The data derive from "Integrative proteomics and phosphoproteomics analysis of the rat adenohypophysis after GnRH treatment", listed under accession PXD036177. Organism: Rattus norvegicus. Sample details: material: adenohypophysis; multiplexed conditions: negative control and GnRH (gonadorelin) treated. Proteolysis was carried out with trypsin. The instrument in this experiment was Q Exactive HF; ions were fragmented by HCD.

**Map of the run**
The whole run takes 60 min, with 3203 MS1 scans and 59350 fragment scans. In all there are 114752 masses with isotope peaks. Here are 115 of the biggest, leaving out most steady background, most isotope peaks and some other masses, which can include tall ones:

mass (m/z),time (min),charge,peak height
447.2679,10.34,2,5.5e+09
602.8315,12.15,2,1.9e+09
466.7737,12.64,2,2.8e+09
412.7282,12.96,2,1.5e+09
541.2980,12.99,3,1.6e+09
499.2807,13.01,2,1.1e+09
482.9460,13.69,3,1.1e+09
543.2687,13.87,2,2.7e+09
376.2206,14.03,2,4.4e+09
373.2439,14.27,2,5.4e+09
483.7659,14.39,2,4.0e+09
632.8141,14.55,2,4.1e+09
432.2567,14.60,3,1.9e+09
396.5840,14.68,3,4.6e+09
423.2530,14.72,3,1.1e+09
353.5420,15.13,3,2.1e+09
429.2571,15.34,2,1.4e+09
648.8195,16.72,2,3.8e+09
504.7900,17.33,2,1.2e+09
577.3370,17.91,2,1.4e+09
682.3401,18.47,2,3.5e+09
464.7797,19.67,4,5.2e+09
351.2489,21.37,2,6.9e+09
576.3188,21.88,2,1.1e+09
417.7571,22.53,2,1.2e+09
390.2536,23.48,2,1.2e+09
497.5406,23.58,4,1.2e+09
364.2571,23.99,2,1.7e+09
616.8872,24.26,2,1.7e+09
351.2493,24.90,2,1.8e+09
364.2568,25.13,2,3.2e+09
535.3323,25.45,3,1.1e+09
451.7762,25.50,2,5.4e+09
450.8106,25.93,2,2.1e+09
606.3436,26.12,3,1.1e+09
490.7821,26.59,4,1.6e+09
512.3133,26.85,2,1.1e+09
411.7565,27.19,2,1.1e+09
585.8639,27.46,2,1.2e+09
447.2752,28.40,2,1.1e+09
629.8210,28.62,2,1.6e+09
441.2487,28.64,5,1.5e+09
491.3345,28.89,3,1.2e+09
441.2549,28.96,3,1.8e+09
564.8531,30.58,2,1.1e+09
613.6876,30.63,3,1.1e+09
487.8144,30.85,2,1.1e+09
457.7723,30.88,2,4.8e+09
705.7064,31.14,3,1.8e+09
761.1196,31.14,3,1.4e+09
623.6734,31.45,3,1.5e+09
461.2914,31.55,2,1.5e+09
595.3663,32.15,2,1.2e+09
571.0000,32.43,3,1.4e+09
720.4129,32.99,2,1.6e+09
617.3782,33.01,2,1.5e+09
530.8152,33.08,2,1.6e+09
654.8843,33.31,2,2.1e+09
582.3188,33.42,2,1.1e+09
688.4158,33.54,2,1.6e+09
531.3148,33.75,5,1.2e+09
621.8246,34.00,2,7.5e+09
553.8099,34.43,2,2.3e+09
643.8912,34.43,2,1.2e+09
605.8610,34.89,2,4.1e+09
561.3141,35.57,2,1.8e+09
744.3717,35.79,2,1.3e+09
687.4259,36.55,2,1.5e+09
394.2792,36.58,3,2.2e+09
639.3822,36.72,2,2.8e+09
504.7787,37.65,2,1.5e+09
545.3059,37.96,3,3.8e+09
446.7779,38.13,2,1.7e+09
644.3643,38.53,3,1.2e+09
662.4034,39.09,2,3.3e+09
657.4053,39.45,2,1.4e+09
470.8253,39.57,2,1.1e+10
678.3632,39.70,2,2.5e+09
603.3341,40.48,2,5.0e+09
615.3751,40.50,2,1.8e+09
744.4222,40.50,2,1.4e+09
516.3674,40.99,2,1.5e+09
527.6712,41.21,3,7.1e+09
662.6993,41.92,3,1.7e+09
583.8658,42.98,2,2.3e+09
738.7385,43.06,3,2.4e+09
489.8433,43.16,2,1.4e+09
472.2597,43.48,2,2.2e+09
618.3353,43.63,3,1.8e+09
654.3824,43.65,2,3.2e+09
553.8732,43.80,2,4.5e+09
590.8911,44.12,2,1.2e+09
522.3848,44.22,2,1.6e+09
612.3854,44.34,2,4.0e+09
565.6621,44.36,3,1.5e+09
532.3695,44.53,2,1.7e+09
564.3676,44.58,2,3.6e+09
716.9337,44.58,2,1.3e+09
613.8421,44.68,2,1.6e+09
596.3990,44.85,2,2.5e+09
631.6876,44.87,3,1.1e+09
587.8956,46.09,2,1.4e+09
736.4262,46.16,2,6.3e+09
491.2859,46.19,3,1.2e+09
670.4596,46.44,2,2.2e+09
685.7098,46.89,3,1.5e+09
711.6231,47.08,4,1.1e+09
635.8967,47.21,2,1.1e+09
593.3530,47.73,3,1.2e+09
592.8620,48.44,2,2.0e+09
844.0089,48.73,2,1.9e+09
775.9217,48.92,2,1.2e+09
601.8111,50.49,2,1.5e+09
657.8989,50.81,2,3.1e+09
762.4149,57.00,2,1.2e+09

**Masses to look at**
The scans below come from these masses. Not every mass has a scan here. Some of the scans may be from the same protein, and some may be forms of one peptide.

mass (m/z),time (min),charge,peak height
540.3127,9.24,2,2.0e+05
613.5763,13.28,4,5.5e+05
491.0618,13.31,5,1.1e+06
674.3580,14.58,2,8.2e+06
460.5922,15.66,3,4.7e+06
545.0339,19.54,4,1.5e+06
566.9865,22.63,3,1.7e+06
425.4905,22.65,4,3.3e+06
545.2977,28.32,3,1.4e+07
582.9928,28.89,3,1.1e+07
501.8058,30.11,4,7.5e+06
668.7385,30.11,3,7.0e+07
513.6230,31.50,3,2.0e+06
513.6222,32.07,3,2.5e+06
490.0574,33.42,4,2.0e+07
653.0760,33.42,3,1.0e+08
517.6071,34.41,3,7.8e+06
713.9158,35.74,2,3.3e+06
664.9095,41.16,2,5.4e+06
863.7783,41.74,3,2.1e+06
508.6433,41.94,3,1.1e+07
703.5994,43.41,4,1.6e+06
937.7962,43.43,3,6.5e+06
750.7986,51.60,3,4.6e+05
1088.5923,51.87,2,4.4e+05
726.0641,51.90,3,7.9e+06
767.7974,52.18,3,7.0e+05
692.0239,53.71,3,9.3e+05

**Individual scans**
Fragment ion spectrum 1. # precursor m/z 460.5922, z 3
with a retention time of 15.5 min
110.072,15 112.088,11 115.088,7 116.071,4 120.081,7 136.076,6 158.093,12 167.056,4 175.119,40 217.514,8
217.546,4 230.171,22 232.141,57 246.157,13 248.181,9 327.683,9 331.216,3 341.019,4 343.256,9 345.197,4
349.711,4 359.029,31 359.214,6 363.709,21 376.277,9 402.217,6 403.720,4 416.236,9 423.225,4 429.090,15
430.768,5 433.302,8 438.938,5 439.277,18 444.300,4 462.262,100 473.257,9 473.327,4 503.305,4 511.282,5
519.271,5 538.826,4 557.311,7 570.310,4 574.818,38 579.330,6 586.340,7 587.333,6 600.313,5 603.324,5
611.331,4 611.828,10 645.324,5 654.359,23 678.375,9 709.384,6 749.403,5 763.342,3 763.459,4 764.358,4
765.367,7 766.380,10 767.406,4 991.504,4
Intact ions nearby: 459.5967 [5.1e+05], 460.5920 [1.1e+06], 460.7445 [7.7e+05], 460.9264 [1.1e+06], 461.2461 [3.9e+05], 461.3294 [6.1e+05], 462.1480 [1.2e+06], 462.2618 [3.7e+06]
Fragment matches: {"175.119": "y1 +R", "232.141": "y2 +G", "557.311": "y5 +PLD", "654.359": "y6 +P", "327.683": "y6++", "511.282": "y10++", "359.214": "b1 +(+229.16)-E", "416.236": "b2 +G", "570.310": "b4 +PG", "363.709": "b5++ +R", "574.818": "b9++", "603.324": "b10++ +G", "158.093": "y1-NH3", "709.384": "b5-NH3", "403.720": "b6-NH3++", "331.216": "a1", "423.225": "int(PPLD)", "112.088": "immonium R-NH3", "230.171": "tag ion"}
Peptide call: (+229.16)-EGPGRPPLDGR
Match confidence: almost certain
Protein: SR-related and CTD-associated factor 8 (Scaf8, Q63623)

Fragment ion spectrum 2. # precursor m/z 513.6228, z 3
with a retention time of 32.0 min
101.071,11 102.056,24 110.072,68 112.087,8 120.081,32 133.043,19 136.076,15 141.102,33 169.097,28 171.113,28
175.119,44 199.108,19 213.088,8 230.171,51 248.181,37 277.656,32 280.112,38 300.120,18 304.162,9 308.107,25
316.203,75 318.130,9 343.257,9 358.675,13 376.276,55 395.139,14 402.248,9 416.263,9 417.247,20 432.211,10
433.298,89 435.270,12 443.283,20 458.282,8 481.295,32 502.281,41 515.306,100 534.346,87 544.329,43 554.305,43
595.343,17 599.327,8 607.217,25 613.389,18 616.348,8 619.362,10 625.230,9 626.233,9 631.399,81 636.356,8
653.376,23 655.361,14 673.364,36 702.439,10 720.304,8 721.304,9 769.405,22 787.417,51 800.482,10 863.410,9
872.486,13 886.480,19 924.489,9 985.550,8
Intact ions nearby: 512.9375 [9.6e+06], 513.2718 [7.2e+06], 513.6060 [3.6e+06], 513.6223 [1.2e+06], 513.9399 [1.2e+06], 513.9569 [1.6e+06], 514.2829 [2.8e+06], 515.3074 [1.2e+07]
Fragment matches: {"175.119": "y1 +R", "304.162": "y2 +E", "417.247": "y3 +I", "554.305": "y4 +H", "277.656": "y4++", "653.376": "y5 +V", "924.489": "y8 +GN(+0.98)V", "502.281": "b3 +(+229.16)-TGN", "787.417": "b6 +LGN(+0.98)", "886.480": "b7 +V", "985.550": "b8 +V", "655.361": "b5-NH3", "769.405": "b6-H2O", "102.056": "immonium E", "110.072": "immonium H", "112.087": "immonium R-NH3", "230.171": "tag ion"}
Peptide call: (+229.16)-TGNLGN(+0.98)VVHIER
Match confidence: more likely than not
Protein: Ribosomal protein L22 like 1 (Rpl22l1, A6IHJ4), if the peptide is right

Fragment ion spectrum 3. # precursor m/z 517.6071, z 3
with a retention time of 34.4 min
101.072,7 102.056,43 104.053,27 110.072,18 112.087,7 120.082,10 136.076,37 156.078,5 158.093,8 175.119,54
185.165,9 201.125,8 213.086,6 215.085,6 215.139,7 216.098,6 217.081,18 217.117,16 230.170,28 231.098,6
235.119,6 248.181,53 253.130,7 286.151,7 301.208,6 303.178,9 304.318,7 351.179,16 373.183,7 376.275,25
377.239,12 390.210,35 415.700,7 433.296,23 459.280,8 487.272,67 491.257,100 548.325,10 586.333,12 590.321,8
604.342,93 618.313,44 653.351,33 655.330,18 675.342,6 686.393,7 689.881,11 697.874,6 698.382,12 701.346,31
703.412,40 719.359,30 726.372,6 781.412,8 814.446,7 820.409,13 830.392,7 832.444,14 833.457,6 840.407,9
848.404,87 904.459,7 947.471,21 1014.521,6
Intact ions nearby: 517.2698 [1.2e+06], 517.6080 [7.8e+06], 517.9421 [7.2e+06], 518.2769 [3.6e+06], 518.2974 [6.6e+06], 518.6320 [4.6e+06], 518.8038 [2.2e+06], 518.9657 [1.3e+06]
Fragment matches: {"175.119": "y1 +R", "303.178": "y2 +Q", "390.210": "y3 +S", "491.257": "y4 +T", "604.342": "y5 +L", "703.412": "y6 +V", "301.208": "b1 +(+229.16)-A", "487.272": "b3 +GE", "618.313": "b4 +M", "719.359": "b5 +T", "848.404": "b6 +E", "947.471": "b7 +V", "158.093": "y1-NH3", "286.151": "y2-NH3", "373.183": "y3-NH3", "586.333": "y5-H2O", "814.446": "y7-H2O", "701.346": "b5-H2O", "830.392": "b6-H2O", "459.280": "a3", "590.321": "a4", "820.409": "a6", "213.086": "int(TE-H2O)", "215.139": "int(LT)", "216.098": "int(SQ)", "231.098": "int(TE)", "101.072": "immonium Q", "102.056": "immonium E", "104.053": "immonium M", "112.087": "immonium R-NH3", "230.170": "tag ion"}
Peptide call: (+229.16)-AGEMTEVLTSQR
Match confidence: almost certain
Protein: SEC14-like protein 3 (Sec14l3, Q9Z1J8)

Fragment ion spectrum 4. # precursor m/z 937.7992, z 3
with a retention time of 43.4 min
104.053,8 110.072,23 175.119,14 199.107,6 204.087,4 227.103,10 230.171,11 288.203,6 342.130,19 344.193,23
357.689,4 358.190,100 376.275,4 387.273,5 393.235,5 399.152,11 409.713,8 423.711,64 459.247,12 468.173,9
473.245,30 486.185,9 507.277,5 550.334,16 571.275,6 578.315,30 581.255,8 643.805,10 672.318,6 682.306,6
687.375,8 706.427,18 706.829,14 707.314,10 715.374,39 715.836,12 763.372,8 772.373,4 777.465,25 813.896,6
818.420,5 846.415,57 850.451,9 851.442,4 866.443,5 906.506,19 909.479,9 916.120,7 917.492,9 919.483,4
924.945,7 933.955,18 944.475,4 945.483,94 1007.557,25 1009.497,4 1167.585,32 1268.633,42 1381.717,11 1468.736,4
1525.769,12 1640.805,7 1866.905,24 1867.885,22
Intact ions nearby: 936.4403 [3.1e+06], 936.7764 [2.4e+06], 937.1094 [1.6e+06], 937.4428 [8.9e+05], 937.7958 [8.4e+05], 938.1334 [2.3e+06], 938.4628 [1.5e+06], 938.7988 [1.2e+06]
Fragment matches: {"175.119": "y1 +R", "288.203": "y2 +L", "387.273": "y3 +V", "550.334": "y4 +Y", "706.427": "y6 +GV", "777.465": "y7 +A", "906.506": "y8 +E", "1007.557": "y9 +T", "1167.585": "y10 +C(+57.02)", "1268.633": "y11 +T", "1381.717": "y12 +L", "1525.769": "y14 +GS", "1640.805": "y15 +D", "1866.905": "y17 +PE", "933.955": "y17++", "393.235": "b1 +(+229.16)-Y", "507.277": "b2 +N", "578.315": "b3 +A", "715.374": "b4 +H", "358.190": "b4++", "846.415": "b5 +M", "423.711": "b5++", "945.483": "b6 +V", "473.245": "b6++", "643.805": "b9++ +PED", "672.318": "b10++ +G", "715.836": "b11++ +S", "772.373": "b12++ +L", "924.945": "y17-H2O++", "706.829": "b11-H2O++", "707.314": "b11-NH3++", "763.372": "b12-H2O++", "813.896": "b13-H2O++", "687.375": "a4", "818.420": "a5", "917.492": "a6", "199.107": "int(PE-CO)", "227.103": "int(PE)", "342.130": "int(PED)", "399.152": "int(PEDG)", "486.185": "int(PEDGS)", "104.053": "immonium M", "110.072": "immonium H", "230.171": "tag ion"}
Peptide call: (+229.16)-YNAHMVPEDGSLTC(+57.02)TEAGVYVLR
Match confidence: almost certain
Protein: SEC14-like protein 3 (Sec14l3, Q9Z1J8)

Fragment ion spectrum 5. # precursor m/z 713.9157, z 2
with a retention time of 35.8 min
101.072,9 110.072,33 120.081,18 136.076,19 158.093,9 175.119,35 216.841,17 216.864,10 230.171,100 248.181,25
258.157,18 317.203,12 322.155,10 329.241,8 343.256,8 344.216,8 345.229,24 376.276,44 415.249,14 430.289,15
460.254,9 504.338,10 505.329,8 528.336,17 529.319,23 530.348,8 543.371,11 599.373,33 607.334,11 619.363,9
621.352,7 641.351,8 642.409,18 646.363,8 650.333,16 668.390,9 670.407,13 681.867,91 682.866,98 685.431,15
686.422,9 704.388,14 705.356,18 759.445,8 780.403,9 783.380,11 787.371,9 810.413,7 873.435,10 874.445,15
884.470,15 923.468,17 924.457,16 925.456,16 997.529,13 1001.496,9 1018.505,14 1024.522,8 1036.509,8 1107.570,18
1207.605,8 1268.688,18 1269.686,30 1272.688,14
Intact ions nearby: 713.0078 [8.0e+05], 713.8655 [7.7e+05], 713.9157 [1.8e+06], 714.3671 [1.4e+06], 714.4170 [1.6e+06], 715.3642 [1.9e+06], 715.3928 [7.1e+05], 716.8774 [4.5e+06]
Fragment matches: {"376.276": "y1 +K(+229.16)", "668.390": "y3 +YE", "884.470": "y5 +SE", "997.529": "y6 +I", "317.203": "b1 +(+229.16)-S", "430.289": "b2 +I", "543.371": "b3 +I", "759.445": "b5 +SE", "780.403": "y4-NH3", "136.076": "immonium Y", "230.171": "tag ion"}
Peptide call: (+229.16)-SIISEYEK(+229.16)
Match confidence: highly likely
Protein: RPA-interacting protein (Rpain, Q4G2Y1)

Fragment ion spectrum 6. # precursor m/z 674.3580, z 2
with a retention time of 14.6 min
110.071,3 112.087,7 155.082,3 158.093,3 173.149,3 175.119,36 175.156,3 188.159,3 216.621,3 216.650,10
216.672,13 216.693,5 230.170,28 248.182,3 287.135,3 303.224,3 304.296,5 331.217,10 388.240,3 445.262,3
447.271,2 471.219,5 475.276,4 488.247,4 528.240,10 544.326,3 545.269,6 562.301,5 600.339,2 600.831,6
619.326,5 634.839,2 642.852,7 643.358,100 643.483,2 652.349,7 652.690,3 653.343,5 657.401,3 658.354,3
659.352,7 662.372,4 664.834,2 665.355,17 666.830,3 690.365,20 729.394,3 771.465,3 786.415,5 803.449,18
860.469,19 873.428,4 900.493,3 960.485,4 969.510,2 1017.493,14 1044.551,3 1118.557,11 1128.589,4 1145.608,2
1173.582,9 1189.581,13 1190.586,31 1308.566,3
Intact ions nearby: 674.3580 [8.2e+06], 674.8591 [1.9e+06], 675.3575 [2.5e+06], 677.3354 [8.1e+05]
Fragment matches: {"175.119": "y1 +R", "488.247": "y4 +PSE", "545.269": "y5 +G", "658.354": "y6 +L", "729.394": "y7 +A", "786.415": "y8 +G", "873.428": "y9 +S", "960.485": "y10 +S", "1017.493": "y11 +G", "331.217": "b1 +(+229.16)-T", "388.240": "b2 +G", "475.276": "b3 +S", "562.301": "b4 +S", "619.326": "b5 +G", "690.365": "b6 +A", "803.449": "b7 +L", "860.469": "b8 +G", "1044.551": "b10 +PS", "1173.582": "b11 +E", "158.093": "y1-NH3", "287.135": "y2-NH3", "471.219": "y4-NH3", "528.240": "y5-NH3", "303.224": "a1", "447.271": "a3", "662.372": "a6", "1145.608": "a11", "665.355": "precursor-H2O++", "155.082": "int(GP)", "112.087": "immonium R-NH3", "230.170": "tag ion"}
Peptide call: (+229.16)-TGSSGALGPSER
Match confidence: almost certain
Protein: Protein phosphatase 1 regulatory subunit (Ppp1r12c, A0A0G2K4R1)

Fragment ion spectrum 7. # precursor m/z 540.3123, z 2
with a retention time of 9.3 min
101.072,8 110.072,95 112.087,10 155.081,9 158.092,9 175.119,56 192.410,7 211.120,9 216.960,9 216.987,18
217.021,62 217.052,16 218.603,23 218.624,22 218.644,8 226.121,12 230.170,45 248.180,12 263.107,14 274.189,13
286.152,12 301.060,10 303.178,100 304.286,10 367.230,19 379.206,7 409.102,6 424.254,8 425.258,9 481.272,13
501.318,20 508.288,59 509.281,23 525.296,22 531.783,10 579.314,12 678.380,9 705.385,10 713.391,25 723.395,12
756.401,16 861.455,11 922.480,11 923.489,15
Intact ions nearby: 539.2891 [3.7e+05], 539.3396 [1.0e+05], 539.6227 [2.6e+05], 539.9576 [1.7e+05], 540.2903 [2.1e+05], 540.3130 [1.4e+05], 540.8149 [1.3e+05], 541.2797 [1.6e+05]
Fragment matches: {"175.119": "y1 +R", "303.178": "y2 +Q", "501.318": "y4 +VV", "713.391": "y6 +PD", "367.230": "b1 +(+229.16)-H", "579.314": "b3 +PD", "678.380": "b4 +V", "158.092": "y1-NH3", "286.152": "y2-NH3", "101.072": "immonium Q", "110.072": "immonium H", "112.087": "immonium R-NH3", "230.170": "tag ion"}
Peptide call: (+229.16)-HPDVVQR
Match confidence: highly likely
Protein: RNA polymerase III subunit E (Polr3e, D3ZP45)

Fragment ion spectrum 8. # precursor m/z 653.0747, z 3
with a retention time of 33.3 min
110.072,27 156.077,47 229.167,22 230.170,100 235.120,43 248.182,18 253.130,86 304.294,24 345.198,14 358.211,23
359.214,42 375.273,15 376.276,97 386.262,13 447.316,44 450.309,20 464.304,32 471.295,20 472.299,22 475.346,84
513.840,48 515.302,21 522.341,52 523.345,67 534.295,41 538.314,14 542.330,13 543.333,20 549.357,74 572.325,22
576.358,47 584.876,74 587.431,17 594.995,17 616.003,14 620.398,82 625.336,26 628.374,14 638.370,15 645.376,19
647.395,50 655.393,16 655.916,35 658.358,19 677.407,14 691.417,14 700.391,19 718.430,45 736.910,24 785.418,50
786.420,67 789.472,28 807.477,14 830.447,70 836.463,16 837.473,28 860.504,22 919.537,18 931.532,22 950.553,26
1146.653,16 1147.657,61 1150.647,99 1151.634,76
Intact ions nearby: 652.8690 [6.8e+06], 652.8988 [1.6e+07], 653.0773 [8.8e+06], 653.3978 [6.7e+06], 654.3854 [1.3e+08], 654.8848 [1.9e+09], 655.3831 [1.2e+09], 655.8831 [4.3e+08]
Fragment matches: {"376.276": "y1 +K(+229.16)", "447.316": "y2 +A", "576.358": "y3 +E", "647.395": "y4 +A", "718.430": "y5 +A", "789.472": "y6 +A", "860.504": "y7 +A", "931.532": "y8 +A", "587.431": "b1 +(+229.16)-K(+229.16)", "464.304": "b5++", "513.840": "b6++ +V", "549.357": "b7++ +A", "584.876": "b8++ +A", "620.398": "b9++ +A", "655.916": "b10++ +A", "628.374": "y12-H2O++", "230.170": "tag ion"}
Peptide call: (+229.16)-K(+229.16)PGSVVAAAAAEAK(+229.16)
Match confidence: almost certain
Protein: Methyl-CpG-binding protein 2 (Mecp2, Q00566)

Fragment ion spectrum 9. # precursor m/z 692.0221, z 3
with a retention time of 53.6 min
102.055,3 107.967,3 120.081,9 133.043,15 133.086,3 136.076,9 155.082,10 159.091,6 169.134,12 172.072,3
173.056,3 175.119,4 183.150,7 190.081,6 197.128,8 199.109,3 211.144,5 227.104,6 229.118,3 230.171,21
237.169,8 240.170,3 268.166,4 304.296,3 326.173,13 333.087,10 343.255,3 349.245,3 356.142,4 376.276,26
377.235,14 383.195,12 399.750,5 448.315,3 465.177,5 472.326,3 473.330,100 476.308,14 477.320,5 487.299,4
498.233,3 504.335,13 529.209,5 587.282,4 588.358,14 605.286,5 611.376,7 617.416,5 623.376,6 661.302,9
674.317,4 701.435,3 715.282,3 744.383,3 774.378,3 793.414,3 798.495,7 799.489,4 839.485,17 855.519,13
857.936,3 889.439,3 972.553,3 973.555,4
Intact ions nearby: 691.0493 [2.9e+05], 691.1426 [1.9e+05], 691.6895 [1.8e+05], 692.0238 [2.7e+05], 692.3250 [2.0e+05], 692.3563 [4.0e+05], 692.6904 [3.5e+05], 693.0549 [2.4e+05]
Fragment matches: {"376.276": "y1 +K(+229.16)", "473.330": "y2 +P", "237.169": "y2++", "588.358": "y3 +D", "701.435": "y4 +L", "798.495": "y5 +P", "399.750": "y5++", "855.519": "y6 +G", "173.056": "b2 +DG", "333.087": "b3 +C(+57.02)", "529.209": "b5 +PV", "715.282": "b6 +W", "155.082": "int(GP)", "169.134": "int(PV-CO)", "183.150": "int(PL-CO)", "197.128": "int(PV)", "211.144": "int(PL)", "229.118": "int(DI)", "268.166": "int(IGP)", "326.173": "int(PLD)", "383.195": "int(GPLD)", "465.177": "int(WYD)", "661.302": "int(PVWYD)", "133.043": "immonium C(cam)", "136.076": "immonium Y", "159.091": "immonium W", "230.171": "tag ion"}
Peptide call: DGC(+57.02)PVWYDIIGPLDPK(+229.16)
Match confidence: almost certain
Protein: SEC14-like protein 3 (Sec14l3, Q9Z1J8)

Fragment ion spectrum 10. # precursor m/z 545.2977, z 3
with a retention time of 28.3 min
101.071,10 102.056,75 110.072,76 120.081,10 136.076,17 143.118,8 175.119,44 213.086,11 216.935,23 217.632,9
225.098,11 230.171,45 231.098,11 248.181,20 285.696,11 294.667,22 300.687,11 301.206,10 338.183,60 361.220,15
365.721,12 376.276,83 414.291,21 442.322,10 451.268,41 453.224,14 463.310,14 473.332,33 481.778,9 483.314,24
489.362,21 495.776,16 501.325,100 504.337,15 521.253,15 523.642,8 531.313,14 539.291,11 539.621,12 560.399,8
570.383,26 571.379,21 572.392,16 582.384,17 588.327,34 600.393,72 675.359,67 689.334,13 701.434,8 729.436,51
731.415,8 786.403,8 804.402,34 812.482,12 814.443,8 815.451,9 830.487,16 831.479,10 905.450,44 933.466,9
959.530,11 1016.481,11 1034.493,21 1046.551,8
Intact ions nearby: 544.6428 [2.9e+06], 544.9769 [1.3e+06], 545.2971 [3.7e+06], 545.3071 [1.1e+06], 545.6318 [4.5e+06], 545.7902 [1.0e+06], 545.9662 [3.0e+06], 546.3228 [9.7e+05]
Fragment matches: {"175.119": "y1 +R", "338.183": "y2 +Y", "451.268": "y3 +I", "588.327": "y4 +H", "294.667": "y4++", "675.359": "y5 +S", "804.402": "y6 +E", "905.450": "y7 +T", "453.224": "y7++", "1034.493": "y8 +E", "301.206": "b1 +(+229.16)-A", "414.291": "b2 +L", "501.325": "b3 +S", "600.393": "b4 +V", "729.436": "b5 +E", "830.487": "b6 +T", "959.530": "b7 +E", "1046.551": "b8 +S", "1016.481": "y8-H2O", "483.314": "b3-H2O", "582.384": "b4-H2O", "473.332": "a3", "539.291": "precursor-H2O+++", "539.621": "precursor-NH3+++", "213.086": "int(ET-H2O)", "225.098": "int(SH)", "231.098": "int(ET)", "102.056": "immonium E", "110.072": "immonium H", "136.076": "immonium Y", "230.171": "tag ion"}
Peptide call: (+229.16)-ALSVETESHIYR
Match confidence: almost certain
Protein: Transmembrane reductase CYB561D2 (Cyb561d2, Q641Y1)

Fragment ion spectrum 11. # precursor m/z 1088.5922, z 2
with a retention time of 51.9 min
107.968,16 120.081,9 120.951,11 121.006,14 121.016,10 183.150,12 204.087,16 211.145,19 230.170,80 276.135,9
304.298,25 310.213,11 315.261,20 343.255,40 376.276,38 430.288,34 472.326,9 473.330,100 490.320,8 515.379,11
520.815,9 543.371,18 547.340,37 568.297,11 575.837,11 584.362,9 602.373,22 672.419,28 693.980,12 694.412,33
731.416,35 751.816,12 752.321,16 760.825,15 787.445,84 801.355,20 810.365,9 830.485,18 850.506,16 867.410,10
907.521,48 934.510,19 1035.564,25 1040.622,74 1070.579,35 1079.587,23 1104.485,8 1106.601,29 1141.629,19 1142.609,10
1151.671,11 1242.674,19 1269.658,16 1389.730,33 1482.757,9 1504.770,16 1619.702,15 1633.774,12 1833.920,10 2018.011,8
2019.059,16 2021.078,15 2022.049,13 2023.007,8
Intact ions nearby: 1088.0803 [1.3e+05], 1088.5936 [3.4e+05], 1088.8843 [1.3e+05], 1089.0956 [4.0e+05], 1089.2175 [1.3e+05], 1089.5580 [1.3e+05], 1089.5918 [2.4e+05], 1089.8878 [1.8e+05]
Fragment matches: {"376.276": "y1 +K(+229.16)", "490.320": "y2 +N", "547.340": "y3 +G", "694.412": "y4 +F", "850.506": "y6 +GV", "907.521": "y7 +G", "1070.579": "y8 +Y", "1141.629": "y9 +A", "1242.674": "y10 +T", "1389.730": "y11 +F", "1504.770": "y12 +D", "1833.920": "y15 +SIE", "343.255": "b1 +(+229.16)-L", "430.288": "b2 +S", "543.371": "b3 +I", "672.419": "b4 +E", "787.445": "b5 +D", "934.510": "b6 +F", "1035.564": "b7 +T", "1106.601": "b8 +A", "1269.658": "b9 +Y", "1482.757": "b12 +GGV", "315.261": "a1", "515.379": "a3", "1079.587": "precursor-H2O++", "120.081": "immonium F", "230.170": "tag ion"}
Peptide call: (+229.16)-LSIEDFTAYGGVFGNK(+229.16)
Match confidence: almost certain
Protein: V-type proton ATPase subunit S1 (Atp6ap1, O54715)

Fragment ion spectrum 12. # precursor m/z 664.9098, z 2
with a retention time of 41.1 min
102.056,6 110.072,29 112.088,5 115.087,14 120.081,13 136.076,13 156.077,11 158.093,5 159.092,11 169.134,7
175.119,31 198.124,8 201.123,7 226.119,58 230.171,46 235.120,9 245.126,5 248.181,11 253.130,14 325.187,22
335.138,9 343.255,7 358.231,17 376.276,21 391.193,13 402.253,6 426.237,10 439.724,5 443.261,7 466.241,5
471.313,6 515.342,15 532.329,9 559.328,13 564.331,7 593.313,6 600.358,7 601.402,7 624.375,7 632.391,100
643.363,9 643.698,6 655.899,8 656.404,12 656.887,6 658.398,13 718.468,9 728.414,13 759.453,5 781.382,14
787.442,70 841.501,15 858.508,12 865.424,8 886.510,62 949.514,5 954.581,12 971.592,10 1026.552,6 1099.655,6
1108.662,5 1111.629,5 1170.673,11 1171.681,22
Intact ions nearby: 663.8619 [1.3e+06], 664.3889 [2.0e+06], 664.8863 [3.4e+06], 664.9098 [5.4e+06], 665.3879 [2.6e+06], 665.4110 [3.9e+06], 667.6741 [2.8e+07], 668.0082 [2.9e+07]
Fragment matches: {"175.119": "y1 +R", "601.402": "y5", "858.508": "y7 +QE", "971.592": "y8 +I", "358.231": "b1 +(+229.16)-Q", "471.313": "b2 +I", "728.414": "b4 +QE", "841.501": "b5 +L", "954.581": "b6 +I", "158.093": "y1-NH3", "245.126": "y2-NH3", "655.899": "precursor-H2O++", "656.404": "precursor-NH3++", "102.056": "immonium E", "112.088": "immonium R-NH3", "230.171": "tag ion"}
Peptide call: (+229.16)-QIQELIISR
Match confidence: almost certain
Protein: Dual serine/threonine and tyrosine protein kinase (Dstyk, Q6XUX2)

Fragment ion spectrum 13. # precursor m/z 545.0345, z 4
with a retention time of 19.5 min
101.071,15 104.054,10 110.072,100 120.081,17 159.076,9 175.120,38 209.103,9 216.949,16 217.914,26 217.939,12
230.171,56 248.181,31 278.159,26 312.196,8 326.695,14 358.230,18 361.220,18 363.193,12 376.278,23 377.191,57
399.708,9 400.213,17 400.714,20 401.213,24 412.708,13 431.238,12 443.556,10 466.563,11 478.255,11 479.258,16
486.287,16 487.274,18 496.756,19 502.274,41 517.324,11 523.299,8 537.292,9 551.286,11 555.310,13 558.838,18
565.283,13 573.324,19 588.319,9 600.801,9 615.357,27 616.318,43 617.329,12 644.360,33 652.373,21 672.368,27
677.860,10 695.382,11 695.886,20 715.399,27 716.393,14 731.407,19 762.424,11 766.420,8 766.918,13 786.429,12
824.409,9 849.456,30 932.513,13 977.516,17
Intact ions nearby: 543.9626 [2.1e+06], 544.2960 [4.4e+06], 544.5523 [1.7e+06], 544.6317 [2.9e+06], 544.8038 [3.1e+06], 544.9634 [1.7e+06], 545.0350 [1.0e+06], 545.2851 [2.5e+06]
Fragment matches: {"175.120": "y1 +R", "431.238": "y3 +QQ", "502.274": "y4 +A", "615.357": "y5 +L", "762.424": "y6 +F", "849.456": "y7 +S", "977.516": "y8 +Q", "358.230": "b2 +(+229.16)-AG", "487.274": "b3 +E", "616.318": "b4 +E", "377.191": "b5++ +H", "824.409": "b6 +A", "412.708": "b6++", "496.756": "b8++ +PA", "565.283": "b9++ +H", "600.801": "b10++ +A", "443.556": "b11+++ +Q", "588.319": "a4", "209.103": "int(HA)", "101.071": "immonium Q", "110.072": "immonium H", "120.081": "immonium F", "230.171": "tag ion"}
Peptide call: (+229.16)-AGEEHAPAHAQSFLAQQR
Match confidence: almost certain
Protein: Hook microtubule-tethering protein 2 (Hook2, A0ABK0LU36)
Looks chimeric with: (+229.16)-QQSAAASADSK(+229.16)PVDVSR/4 at m/z 544.55, with y3 361.220, b2 486.287, b3 573.324, b4 644.360, y6 672.368, b6 786.429

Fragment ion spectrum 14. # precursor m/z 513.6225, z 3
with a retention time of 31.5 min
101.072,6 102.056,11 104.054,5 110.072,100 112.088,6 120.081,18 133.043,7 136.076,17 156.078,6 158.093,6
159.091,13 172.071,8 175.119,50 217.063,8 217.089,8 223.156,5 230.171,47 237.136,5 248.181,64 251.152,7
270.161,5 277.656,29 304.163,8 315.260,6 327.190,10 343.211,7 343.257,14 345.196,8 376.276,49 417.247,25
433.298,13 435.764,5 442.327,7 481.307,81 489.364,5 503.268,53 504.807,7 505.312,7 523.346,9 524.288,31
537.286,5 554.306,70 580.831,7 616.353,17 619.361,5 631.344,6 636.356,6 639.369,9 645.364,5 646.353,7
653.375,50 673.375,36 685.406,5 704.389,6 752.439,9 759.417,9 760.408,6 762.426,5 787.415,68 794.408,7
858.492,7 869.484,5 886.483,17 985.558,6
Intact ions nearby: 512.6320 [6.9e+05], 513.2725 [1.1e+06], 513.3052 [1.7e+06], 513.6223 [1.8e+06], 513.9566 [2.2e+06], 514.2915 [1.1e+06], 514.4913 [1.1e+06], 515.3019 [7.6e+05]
Fragment matches: {"175.119": "y1 +R", "304.163": "y2 +E", "417.247": "y3 +I", "554.306": "y4 +H", "277.656": "y4++", "653.375": "y5 +V", "327.190": "y5++", "752.439": "y6 +V", "503.268": "b3 +(+229.16)-TGN(+0.98)", "616.353": "b4 +L", "673.375": "b5 +G", "787.415": "b6 +N", "886.483": "b7 +V", "985.558": "b8 +V", "158.093": "y1-NH3", "759.417": "a6", "858.492": "a7", "172.071": "int(GN)", "223.156": "int(HI-CO)", "237.136": "int(VH)", "251.152": "int(HI)", "102.056": "immonium E", "110.072": "immonium H", "112.088": "immonium R-NH3", "230.171": "tag ion"}
Peptide call: (+229.16)-TGN(+0.98)LGNVVHIER
Match confidence: almost certain
Protein: Ribosomal protein L22 like 1 (Rpl22l1, A6IHJ4)

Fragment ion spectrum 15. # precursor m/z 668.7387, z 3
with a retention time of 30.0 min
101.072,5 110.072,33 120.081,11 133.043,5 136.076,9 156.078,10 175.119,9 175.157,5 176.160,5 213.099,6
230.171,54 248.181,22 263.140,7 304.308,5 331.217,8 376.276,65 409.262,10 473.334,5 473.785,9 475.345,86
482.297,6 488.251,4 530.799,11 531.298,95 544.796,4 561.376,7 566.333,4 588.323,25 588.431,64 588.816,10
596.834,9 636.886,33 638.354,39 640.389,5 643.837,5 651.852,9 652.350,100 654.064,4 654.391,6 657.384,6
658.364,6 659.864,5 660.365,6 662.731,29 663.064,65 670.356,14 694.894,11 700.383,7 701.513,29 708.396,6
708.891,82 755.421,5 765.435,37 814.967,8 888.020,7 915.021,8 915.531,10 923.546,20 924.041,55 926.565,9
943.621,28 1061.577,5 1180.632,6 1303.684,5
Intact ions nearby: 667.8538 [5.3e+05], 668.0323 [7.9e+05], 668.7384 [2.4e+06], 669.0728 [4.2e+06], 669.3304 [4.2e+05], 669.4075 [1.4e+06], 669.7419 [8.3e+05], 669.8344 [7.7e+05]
Fragment matches: {"376.276": "y1 +K(+229.16)", "475.345": "y2 +V", "588.431": "y3 +I", "701.513": "y4 +L", "943.621": "y6 +NQ", "331.217": "b1 +(+229.16)-T", "409.262": "b3++ +K(+229.16)E", "473.785": "b4++ +E", "1061.577": "b5 +D", "531.298": "b5++", "588.323": "b6++ +N", "1303.684": "b7 +Q", "652.350": "b7++", "708.891": "b8++ +L", "765.435": "b9++ +I", "814.967": "b10++ +V", "643.837": "b7-NH3++", "700.383": "b8-NH3++", "662.731": "precursor-H2O+++", "663.064": "precursor-NH3+++", "101.072": "immonium Q", "230.171": "tag ion"}
Peptide call: (+229.16)-TK(+229.16)EEDNQLIVK(+229.16)
Match confidence: almost certain
Protein: CD82 antigen (Cd82, O70352)

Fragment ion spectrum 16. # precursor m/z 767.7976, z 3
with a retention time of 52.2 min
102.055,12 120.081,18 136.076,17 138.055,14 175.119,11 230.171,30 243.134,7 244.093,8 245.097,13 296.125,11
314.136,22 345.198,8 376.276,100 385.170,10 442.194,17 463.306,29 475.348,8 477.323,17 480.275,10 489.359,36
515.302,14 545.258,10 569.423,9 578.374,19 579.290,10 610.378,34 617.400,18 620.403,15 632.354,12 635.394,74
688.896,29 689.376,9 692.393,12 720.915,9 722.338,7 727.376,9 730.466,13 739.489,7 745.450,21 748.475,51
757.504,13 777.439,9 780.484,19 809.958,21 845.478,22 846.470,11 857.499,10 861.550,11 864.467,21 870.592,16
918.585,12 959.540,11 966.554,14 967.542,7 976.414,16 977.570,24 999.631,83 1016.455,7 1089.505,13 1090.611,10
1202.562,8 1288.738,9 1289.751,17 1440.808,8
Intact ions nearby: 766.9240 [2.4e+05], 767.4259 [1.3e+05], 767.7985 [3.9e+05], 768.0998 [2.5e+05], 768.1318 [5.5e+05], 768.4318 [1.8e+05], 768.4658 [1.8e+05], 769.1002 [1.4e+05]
Fragment matches: {"376.276": "y1 +K(+229.16)", "477.323": "y2 +T", "578.374": "y3 +T", "635.394": "y4 +G", "748.475": "y5 +L", "861.550": "y6 +I", "918.585": "y7 +G", "569.423": "b3 +(+229.16)-ILL", "757.504": "b5 +ST", "870.592": "b6 +L", "999.631": "b7 +E", "1440.808": "b12", "730.466": "y5-H2O", "739.489": "b5-H2O", "244.093": "int(DAG)", "296.125": "int(PTD-H2O)", "314.136": "int(PTD)", "385.170": "int(PTDA)", "442.194": "int(PTDAG)", "102.055": "immonium E", "230.171": "tag ion"}
Peptide call: (+229.16)-ILLSTLEPTDAGILGTTK(+229.16)
Match confidence: almost certain
Protein: Melanoma-associated antigen D1 (Maged2, A0A0G2K8U1)

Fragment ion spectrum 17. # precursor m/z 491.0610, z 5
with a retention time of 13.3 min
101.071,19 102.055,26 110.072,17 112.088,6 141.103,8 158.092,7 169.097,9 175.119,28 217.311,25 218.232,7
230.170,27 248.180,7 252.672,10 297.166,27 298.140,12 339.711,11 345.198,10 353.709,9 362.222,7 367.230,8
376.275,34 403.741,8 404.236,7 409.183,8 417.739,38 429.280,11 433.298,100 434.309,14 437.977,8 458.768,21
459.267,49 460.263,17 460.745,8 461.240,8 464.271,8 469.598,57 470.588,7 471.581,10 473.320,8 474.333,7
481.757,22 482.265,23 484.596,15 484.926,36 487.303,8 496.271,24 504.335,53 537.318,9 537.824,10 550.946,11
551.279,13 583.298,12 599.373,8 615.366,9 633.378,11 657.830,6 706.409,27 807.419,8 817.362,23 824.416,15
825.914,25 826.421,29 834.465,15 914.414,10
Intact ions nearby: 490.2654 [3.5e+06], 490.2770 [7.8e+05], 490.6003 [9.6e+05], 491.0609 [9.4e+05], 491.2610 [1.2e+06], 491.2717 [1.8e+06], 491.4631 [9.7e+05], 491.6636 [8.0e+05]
Fragment matches: {"376.275": "y1 +K(+229.16)", "433.298": "y2 +G", "504.335": "y3 +A", "252.672": "y3++", "633.378": "y4 +E", "367.230": "b1 +(+229.16)-H", "496.271": "b2 +E", "297.166": "b3++ +P", "706.409": "b4 +L", "353.709": "b4++", "834.465": "b5 +Q", "417.739": "b5++", "825.914": "b13++", "550.946": "b13+++", "583.298": "b14+++ +P", "615.366": "y4-H2O", "298.140": "int(AEP)", "101.071": "immonium Q", "102.055": "immonium E", "110.072": "immonium H", "230.170": "tag ion", "551.279": "b13+++ M+1", "826.421": "b13++ M+1"}
Peptide call: (+229.16)-HEPLQPSAHHSAEPAEAGK(+229.16)
Match confidence: almost certain
Protein: Methyl-CpG-binding protein 2 (Mecp2, Q00566)

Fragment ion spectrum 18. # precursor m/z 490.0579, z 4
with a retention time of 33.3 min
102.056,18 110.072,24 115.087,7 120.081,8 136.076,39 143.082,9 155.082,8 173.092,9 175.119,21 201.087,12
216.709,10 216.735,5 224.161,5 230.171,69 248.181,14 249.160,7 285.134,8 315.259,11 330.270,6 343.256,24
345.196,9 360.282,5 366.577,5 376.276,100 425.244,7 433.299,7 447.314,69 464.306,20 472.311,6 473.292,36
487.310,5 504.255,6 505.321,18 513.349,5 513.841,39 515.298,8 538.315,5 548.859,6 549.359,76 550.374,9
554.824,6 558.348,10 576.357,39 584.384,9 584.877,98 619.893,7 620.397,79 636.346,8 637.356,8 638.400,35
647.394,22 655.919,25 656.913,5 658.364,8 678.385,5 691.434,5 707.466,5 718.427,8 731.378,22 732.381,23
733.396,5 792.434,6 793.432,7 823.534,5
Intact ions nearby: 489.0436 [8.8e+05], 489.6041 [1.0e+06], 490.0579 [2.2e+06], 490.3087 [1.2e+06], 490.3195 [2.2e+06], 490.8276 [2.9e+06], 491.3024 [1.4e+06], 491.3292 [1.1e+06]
The same neutral mass as scan 8, at another charge and at about the same time. Shared peaks include that scan's b8++, b9++, b10++, y1, y2, y3, y4 and y5.
Fragment matches: {"376.276": "y1 +K(+229.16)", "447.314": "y2 +A", "224.161": "y2++", "576.357": "y3 +E", "647.394": "y4 +A", "718.427": "y5 +A", "464.306": "b5++", "513.841": "b6++ +V", "549.359": "b7++ +A", "584.877": "b8++ +A", "620.397": "b9++ +A", "655.919": "b10++ +A", "691.434": "b11++ +A", "558.348": "y3-H2O", "115.087": "int(AA-CO)", "143.082": "int(AA)", "155.082": "int(PG)", "173.092": "int(AE-CO)", "201.087": "int(AE)", "102.056": "immonium E", "230.171": "tag ion"}
Peptide call: (+229.16)-K(+229.16)PGSVVAAAAAEAK(+229.16)
Match confidence: almost certain
Protein: Methyl-CpG-binding protein 2 (Mecp2, Q00566)

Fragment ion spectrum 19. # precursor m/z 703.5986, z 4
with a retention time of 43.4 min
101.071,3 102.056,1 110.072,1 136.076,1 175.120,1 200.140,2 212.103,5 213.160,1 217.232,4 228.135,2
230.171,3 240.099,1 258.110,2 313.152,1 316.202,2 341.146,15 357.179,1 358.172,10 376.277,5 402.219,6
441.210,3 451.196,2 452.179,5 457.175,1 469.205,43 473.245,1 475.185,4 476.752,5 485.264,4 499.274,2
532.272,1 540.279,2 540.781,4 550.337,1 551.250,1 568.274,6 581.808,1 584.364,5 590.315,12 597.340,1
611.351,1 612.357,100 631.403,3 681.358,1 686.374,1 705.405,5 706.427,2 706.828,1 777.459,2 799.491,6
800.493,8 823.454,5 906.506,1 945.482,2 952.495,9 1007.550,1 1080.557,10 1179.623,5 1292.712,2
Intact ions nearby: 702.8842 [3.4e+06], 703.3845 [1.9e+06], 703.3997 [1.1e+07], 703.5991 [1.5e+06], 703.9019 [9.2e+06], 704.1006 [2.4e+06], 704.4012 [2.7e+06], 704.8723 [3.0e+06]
Same neutral mass as scan 4, at another charge and at about the same time. Recurring here: that scan's b6, b6++, y1, y4, y6, y7, y8 and y9.
Fragment matches: {"175.120": "y1 +R", "550.337": "y4 +YVL", "706.427": "y6 +GV", "777.459": "y7 +A", "906.506": "y8 +E", "1007.550": "y9 +T", "945.482": "b6", "473.245": "b6++", "706.828": "b11-H2O++", "102.056": "immonium E", "110.072": "immonium H", "136.076": "immonium Y", "230.171": "tag ion"}
Peptide call: (+229.16)-YNAHMVPEDGSLTC(+57.02)TEAGVYVLR
Match confidence: highly likely
Protein: SEC14-like protein 3 (Sec14l3, Q9Z1J8)

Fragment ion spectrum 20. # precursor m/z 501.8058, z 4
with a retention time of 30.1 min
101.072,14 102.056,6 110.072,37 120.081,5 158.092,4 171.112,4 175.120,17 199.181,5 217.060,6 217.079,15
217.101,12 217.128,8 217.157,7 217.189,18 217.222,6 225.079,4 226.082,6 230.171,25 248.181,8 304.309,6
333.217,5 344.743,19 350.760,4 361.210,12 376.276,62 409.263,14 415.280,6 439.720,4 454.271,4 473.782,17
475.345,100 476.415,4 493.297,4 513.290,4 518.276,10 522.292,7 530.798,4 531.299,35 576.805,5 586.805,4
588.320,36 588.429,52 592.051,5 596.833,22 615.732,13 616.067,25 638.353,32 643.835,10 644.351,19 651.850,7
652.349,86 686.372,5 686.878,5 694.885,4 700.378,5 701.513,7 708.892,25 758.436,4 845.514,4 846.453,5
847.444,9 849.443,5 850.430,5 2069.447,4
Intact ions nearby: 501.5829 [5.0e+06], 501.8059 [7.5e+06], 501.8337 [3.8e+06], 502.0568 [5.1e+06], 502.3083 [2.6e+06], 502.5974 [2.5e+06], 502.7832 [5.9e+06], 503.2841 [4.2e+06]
Same neutral mass as scan 15, in a different charge state and at about the same time. Shared peaks include that scan's b5++, b6++, b7++, b8++, y1, y2, y3 and y4.
Fragment matches: {"376.276": "y1 +K(+229.16)", "475.345": "y2 +V", "588.429": "y3 +I", "701.513": "y4 +L", "344.743": "b2++ +(+229.16)-TK(+229.16)", "409.263": "b3++ +E", "473.782": "b4++ +E", "531.299": "b5++ +D", "588.320": "b6++ +N", "652.349": "b7++ +Q", "708.892": "b8++ +L", "522.292": "b5-H2O++", "643.835": "b7-NH3++", "700.378": "b8-NH3++", "101.072": "immonium Q", "102.056": "immonium E", "230.171": "tag ion"}
Peptide call: (+229.16)-TK(+229.16)EEDNQLIVK(+229.16)
Match confidence: almost certain
Protein: CD82 antigen (Cd82, O70352)

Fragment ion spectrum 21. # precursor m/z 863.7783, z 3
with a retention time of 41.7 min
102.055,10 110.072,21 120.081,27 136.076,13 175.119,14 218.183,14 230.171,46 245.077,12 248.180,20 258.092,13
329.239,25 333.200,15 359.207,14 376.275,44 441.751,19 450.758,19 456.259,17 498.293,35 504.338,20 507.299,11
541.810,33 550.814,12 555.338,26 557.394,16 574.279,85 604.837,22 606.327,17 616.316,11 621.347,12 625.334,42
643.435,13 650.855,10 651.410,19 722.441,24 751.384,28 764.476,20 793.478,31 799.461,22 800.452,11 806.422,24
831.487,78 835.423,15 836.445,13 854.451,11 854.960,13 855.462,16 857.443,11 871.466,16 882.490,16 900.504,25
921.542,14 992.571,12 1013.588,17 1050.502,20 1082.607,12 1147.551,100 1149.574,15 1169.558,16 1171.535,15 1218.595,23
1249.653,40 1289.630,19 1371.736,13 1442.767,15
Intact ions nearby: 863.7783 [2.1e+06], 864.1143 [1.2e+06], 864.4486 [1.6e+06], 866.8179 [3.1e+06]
Fragment matches: {"175.119": "y1 +R", "359.207": "y3 +PS", "456.259": "y4 +P", "751.384": "y7 +HSA", "1050.502": "y10 +PSD", "1147.551": "y11 +P", "574.279": "y11++", "1218.595": "y12 +A", "1289.630": "y13 +A", "329.239": "b1 +(+229.16)-V", "555.338": "b3 +PE", "799.461": "b5 +PF", "900.504": "b6 +T", "1013.588": "b7 +L", "1371.736": "b11", "1442.767": "b12 +A", "882.490": "b6-H2O", "1082.607": "b8-H2O", "102.055": "immonium E", "110.072": "immonium H", "120.081": "immonium F", "230.171": "tag ion"}
Peptide call: (+229.16)-VPEPFTLSEAAAPPSDHSAPPSR
Match confidence: almost certain
Protein: Protein phosphatase 1 regulatory subunit (Ppp1r12c, A0A0G2K4R1)

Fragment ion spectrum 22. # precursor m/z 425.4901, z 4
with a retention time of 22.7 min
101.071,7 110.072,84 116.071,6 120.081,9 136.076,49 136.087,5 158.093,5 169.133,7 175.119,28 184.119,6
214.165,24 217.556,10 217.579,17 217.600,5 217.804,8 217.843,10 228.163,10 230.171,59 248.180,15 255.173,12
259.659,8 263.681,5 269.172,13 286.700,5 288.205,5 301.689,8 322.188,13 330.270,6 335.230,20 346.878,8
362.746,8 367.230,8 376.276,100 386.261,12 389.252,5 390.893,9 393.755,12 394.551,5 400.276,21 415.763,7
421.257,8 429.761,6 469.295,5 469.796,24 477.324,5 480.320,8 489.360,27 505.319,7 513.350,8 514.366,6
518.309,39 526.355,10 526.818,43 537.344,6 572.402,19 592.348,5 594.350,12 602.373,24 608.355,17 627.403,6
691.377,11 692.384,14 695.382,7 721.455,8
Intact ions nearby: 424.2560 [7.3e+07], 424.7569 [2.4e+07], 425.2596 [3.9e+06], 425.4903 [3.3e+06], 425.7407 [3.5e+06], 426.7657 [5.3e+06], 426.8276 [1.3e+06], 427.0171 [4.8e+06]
Fragment matches: {"175.119": "y1 +R", "322.188": "y2 +F", "421.257": "y3 +V", "518.309": "y4 +P", "259.659": "y4++", "400.276": "b2 +(+229.16)-IG", "269.172": "b3++ +H", "721.455": "b5 +AL", "429.761": "b6++ +H", "394.551": "b9+++ +AHD", "158.093": "y1-NH3", "110.072": "immonium H", "120.081": "immonium F", "230.171": "tag ion"}
Peptide call: (+229.16)-IGHALHAHDPVFR
Match confidence: almost certain
Protein: Phytanoyl-CoA dioxygenase domain-containing protein 1 (Phyhd1, Q5BJP9)

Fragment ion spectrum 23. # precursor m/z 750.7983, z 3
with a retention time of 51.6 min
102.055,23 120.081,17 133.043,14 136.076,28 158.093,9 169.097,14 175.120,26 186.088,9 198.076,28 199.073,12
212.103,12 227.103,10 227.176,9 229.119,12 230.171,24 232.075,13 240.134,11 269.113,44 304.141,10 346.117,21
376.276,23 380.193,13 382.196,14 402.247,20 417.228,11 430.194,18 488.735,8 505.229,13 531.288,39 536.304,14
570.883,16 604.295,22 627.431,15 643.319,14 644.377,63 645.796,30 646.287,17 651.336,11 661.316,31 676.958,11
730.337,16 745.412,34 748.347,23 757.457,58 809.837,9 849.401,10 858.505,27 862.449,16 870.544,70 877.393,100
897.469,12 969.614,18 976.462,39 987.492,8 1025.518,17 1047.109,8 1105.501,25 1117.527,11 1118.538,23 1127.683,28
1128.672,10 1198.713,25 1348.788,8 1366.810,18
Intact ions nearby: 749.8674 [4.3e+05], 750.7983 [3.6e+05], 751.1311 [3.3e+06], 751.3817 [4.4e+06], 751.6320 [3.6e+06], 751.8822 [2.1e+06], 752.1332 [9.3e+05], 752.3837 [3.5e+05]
Fragment matches: {"376.276": "y1 +K(+229.16)", "536.304": "y2 +C(+57.02)", "651.336": "y3 +D", "897.469": "y5 +FV", "570.883": "b6++", "627.431": "b7++ +L", "676.958": "b8++ +V", "644.377": "y9-H2O++", "120.081": "immonium F", "133.043": "immonium C(cam)", "230.171": "tag ion"}
Peptide call: (+229.16)-LFK(+229.16)PPVLVFVDC(+57.02)K(+229.16) at M+1
Match confidence: more likely than not
Protein: Probable ATP-dependent RNA helicase DDX59 (Ddx59, D4A2T7), if the peptide is right

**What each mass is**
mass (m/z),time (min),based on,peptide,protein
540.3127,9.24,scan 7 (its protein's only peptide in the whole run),(+229.16)-HPDVVQR,Polr3e (rests on one peptide)
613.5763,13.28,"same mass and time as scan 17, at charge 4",(+229.16)-HEPLQPSAHHSAEPAEAGK(+229.16),Mecp2
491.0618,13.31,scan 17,(+229.16)-HEPLQPSAHHSAEPAEAGK(+229.16),Mecp2
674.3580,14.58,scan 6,(+229.16)-TGSSGALGPSER,Ppp1r12c
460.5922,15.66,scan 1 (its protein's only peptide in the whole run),(+229.16)-EGPGRPPLDGR,Scaf8 (rests on one peptide)
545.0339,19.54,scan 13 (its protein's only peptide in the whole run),(+229.16)-AGEEHAPAHAQSFLAQQR,Hook2 (rests on one peptide)
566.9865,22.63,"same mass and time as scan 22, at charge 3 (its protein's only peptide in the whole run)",(+229.16)-IGHALHAHDPVFR,Phyhd1 (rests on one peptide)
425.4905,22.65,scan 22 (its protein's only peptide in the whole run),(+229.16)-IGHALHAHDPVFR,Phyhd1 (rests on one peptide)
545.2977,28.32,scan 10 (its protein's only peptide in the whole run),(+229.16)-ALSVETESHIYR,Cyb561d2 (rests on one peptide)
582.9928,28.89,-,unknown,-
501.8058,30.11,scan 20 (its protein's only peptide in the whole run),(+229.16)-TK(+229.16)EEDNQLIVK(+229.16),Cd82 (rests on one peptide)
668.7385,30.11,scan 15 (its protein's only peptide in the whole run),(+229.16)-TK(+229.16)EEDNQLIVK(+229.16),Cd82 (rests on one peptide)
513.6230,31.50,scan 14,(+229.16)-TGN(+0.98)LGNVVHIER,Rpl22l1
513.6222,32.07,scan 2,(+229.16)-TGNLGN(+0.98)VVHIER (uncertain),"Rpl22l1, if the peptide is right"
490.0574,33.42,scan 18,(+229.16)-K(+229.16)PGSVVAAAAAEAK(+229.16),Mecp2
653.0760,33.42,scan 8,(+229.16)-K(+229.16)PGSVVAAAAAEAK(+229.16),Mecp2
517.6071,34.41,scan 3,(+229.16)-AGEMTEVLTSQR,Sec14l3
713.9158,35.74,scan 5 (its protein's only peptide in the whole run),(+229.16)-SIISEYEK(+229.16),Rpain (rests on one peptide)
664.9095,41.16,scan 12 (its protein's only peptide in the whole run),(+229.16)-QIQELIISR,Dstyk (rests on one peptide)
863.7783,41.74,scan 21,(+229.16)-VPEPFTLSEAAAPPSDHSAPPSR,Ppp1r12c
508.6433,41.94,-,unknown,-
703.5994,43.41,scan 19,(+229.16)-YNAHMVPEDGSLTC(+57.02)TEAGVYVLR,Sec14l3
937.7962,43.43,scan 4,(+229.16)-YNAHMVPEDGSLTC(+57.02)TEAGVYVLR,Sec14l3
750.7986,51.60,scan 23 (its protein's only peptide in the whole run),(+229.16)-LFK(+229.16)PPVLVFVDC(+57.02)K(+229.16) at M+1 (uncertain),"Ddx59, if the peptide is right (rests on one peptide)"
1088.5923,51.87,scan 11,(+229.16)-LSIEDFTAYGGVFGNK(+229.16),Atp6ap1
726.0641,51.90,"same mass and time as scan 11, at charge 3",(+229.16)-LSIEDFTAYGGVFGNK(+229.16),Atp6ap1
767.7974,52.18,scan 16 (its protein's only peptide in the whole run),(+229.16)-ILLSTLEPTDAGILGTTK(+229.16),Maged2 (rests on one peptide)
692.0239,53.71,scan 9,DGC(+57.02)PVWYDIIGPLDPK(+229.16),Sec14l3

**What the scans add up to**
- Scans 3, 4, 9 and 19: 3 peptides of SEC14-like protein 3 (Sec14l3, Q9Z1J8). These scans cover residues 94-109 and 330-364 of its 400 residues.
- Scans 6 and 21: 2 peptides of Protein phosphatase 1 regulatory subunit (Ppp1r12c, A0A0G2K4R1). These scans cover residues 429-440 and 481-503 of its 784 residues.
- Scans 8, 17 and 18: 2 peptides of Methyl-CpG-binding protein 2 (Mecp2, Q00566). These scans cover residues 43-61 and 271-284 of its 492 residues.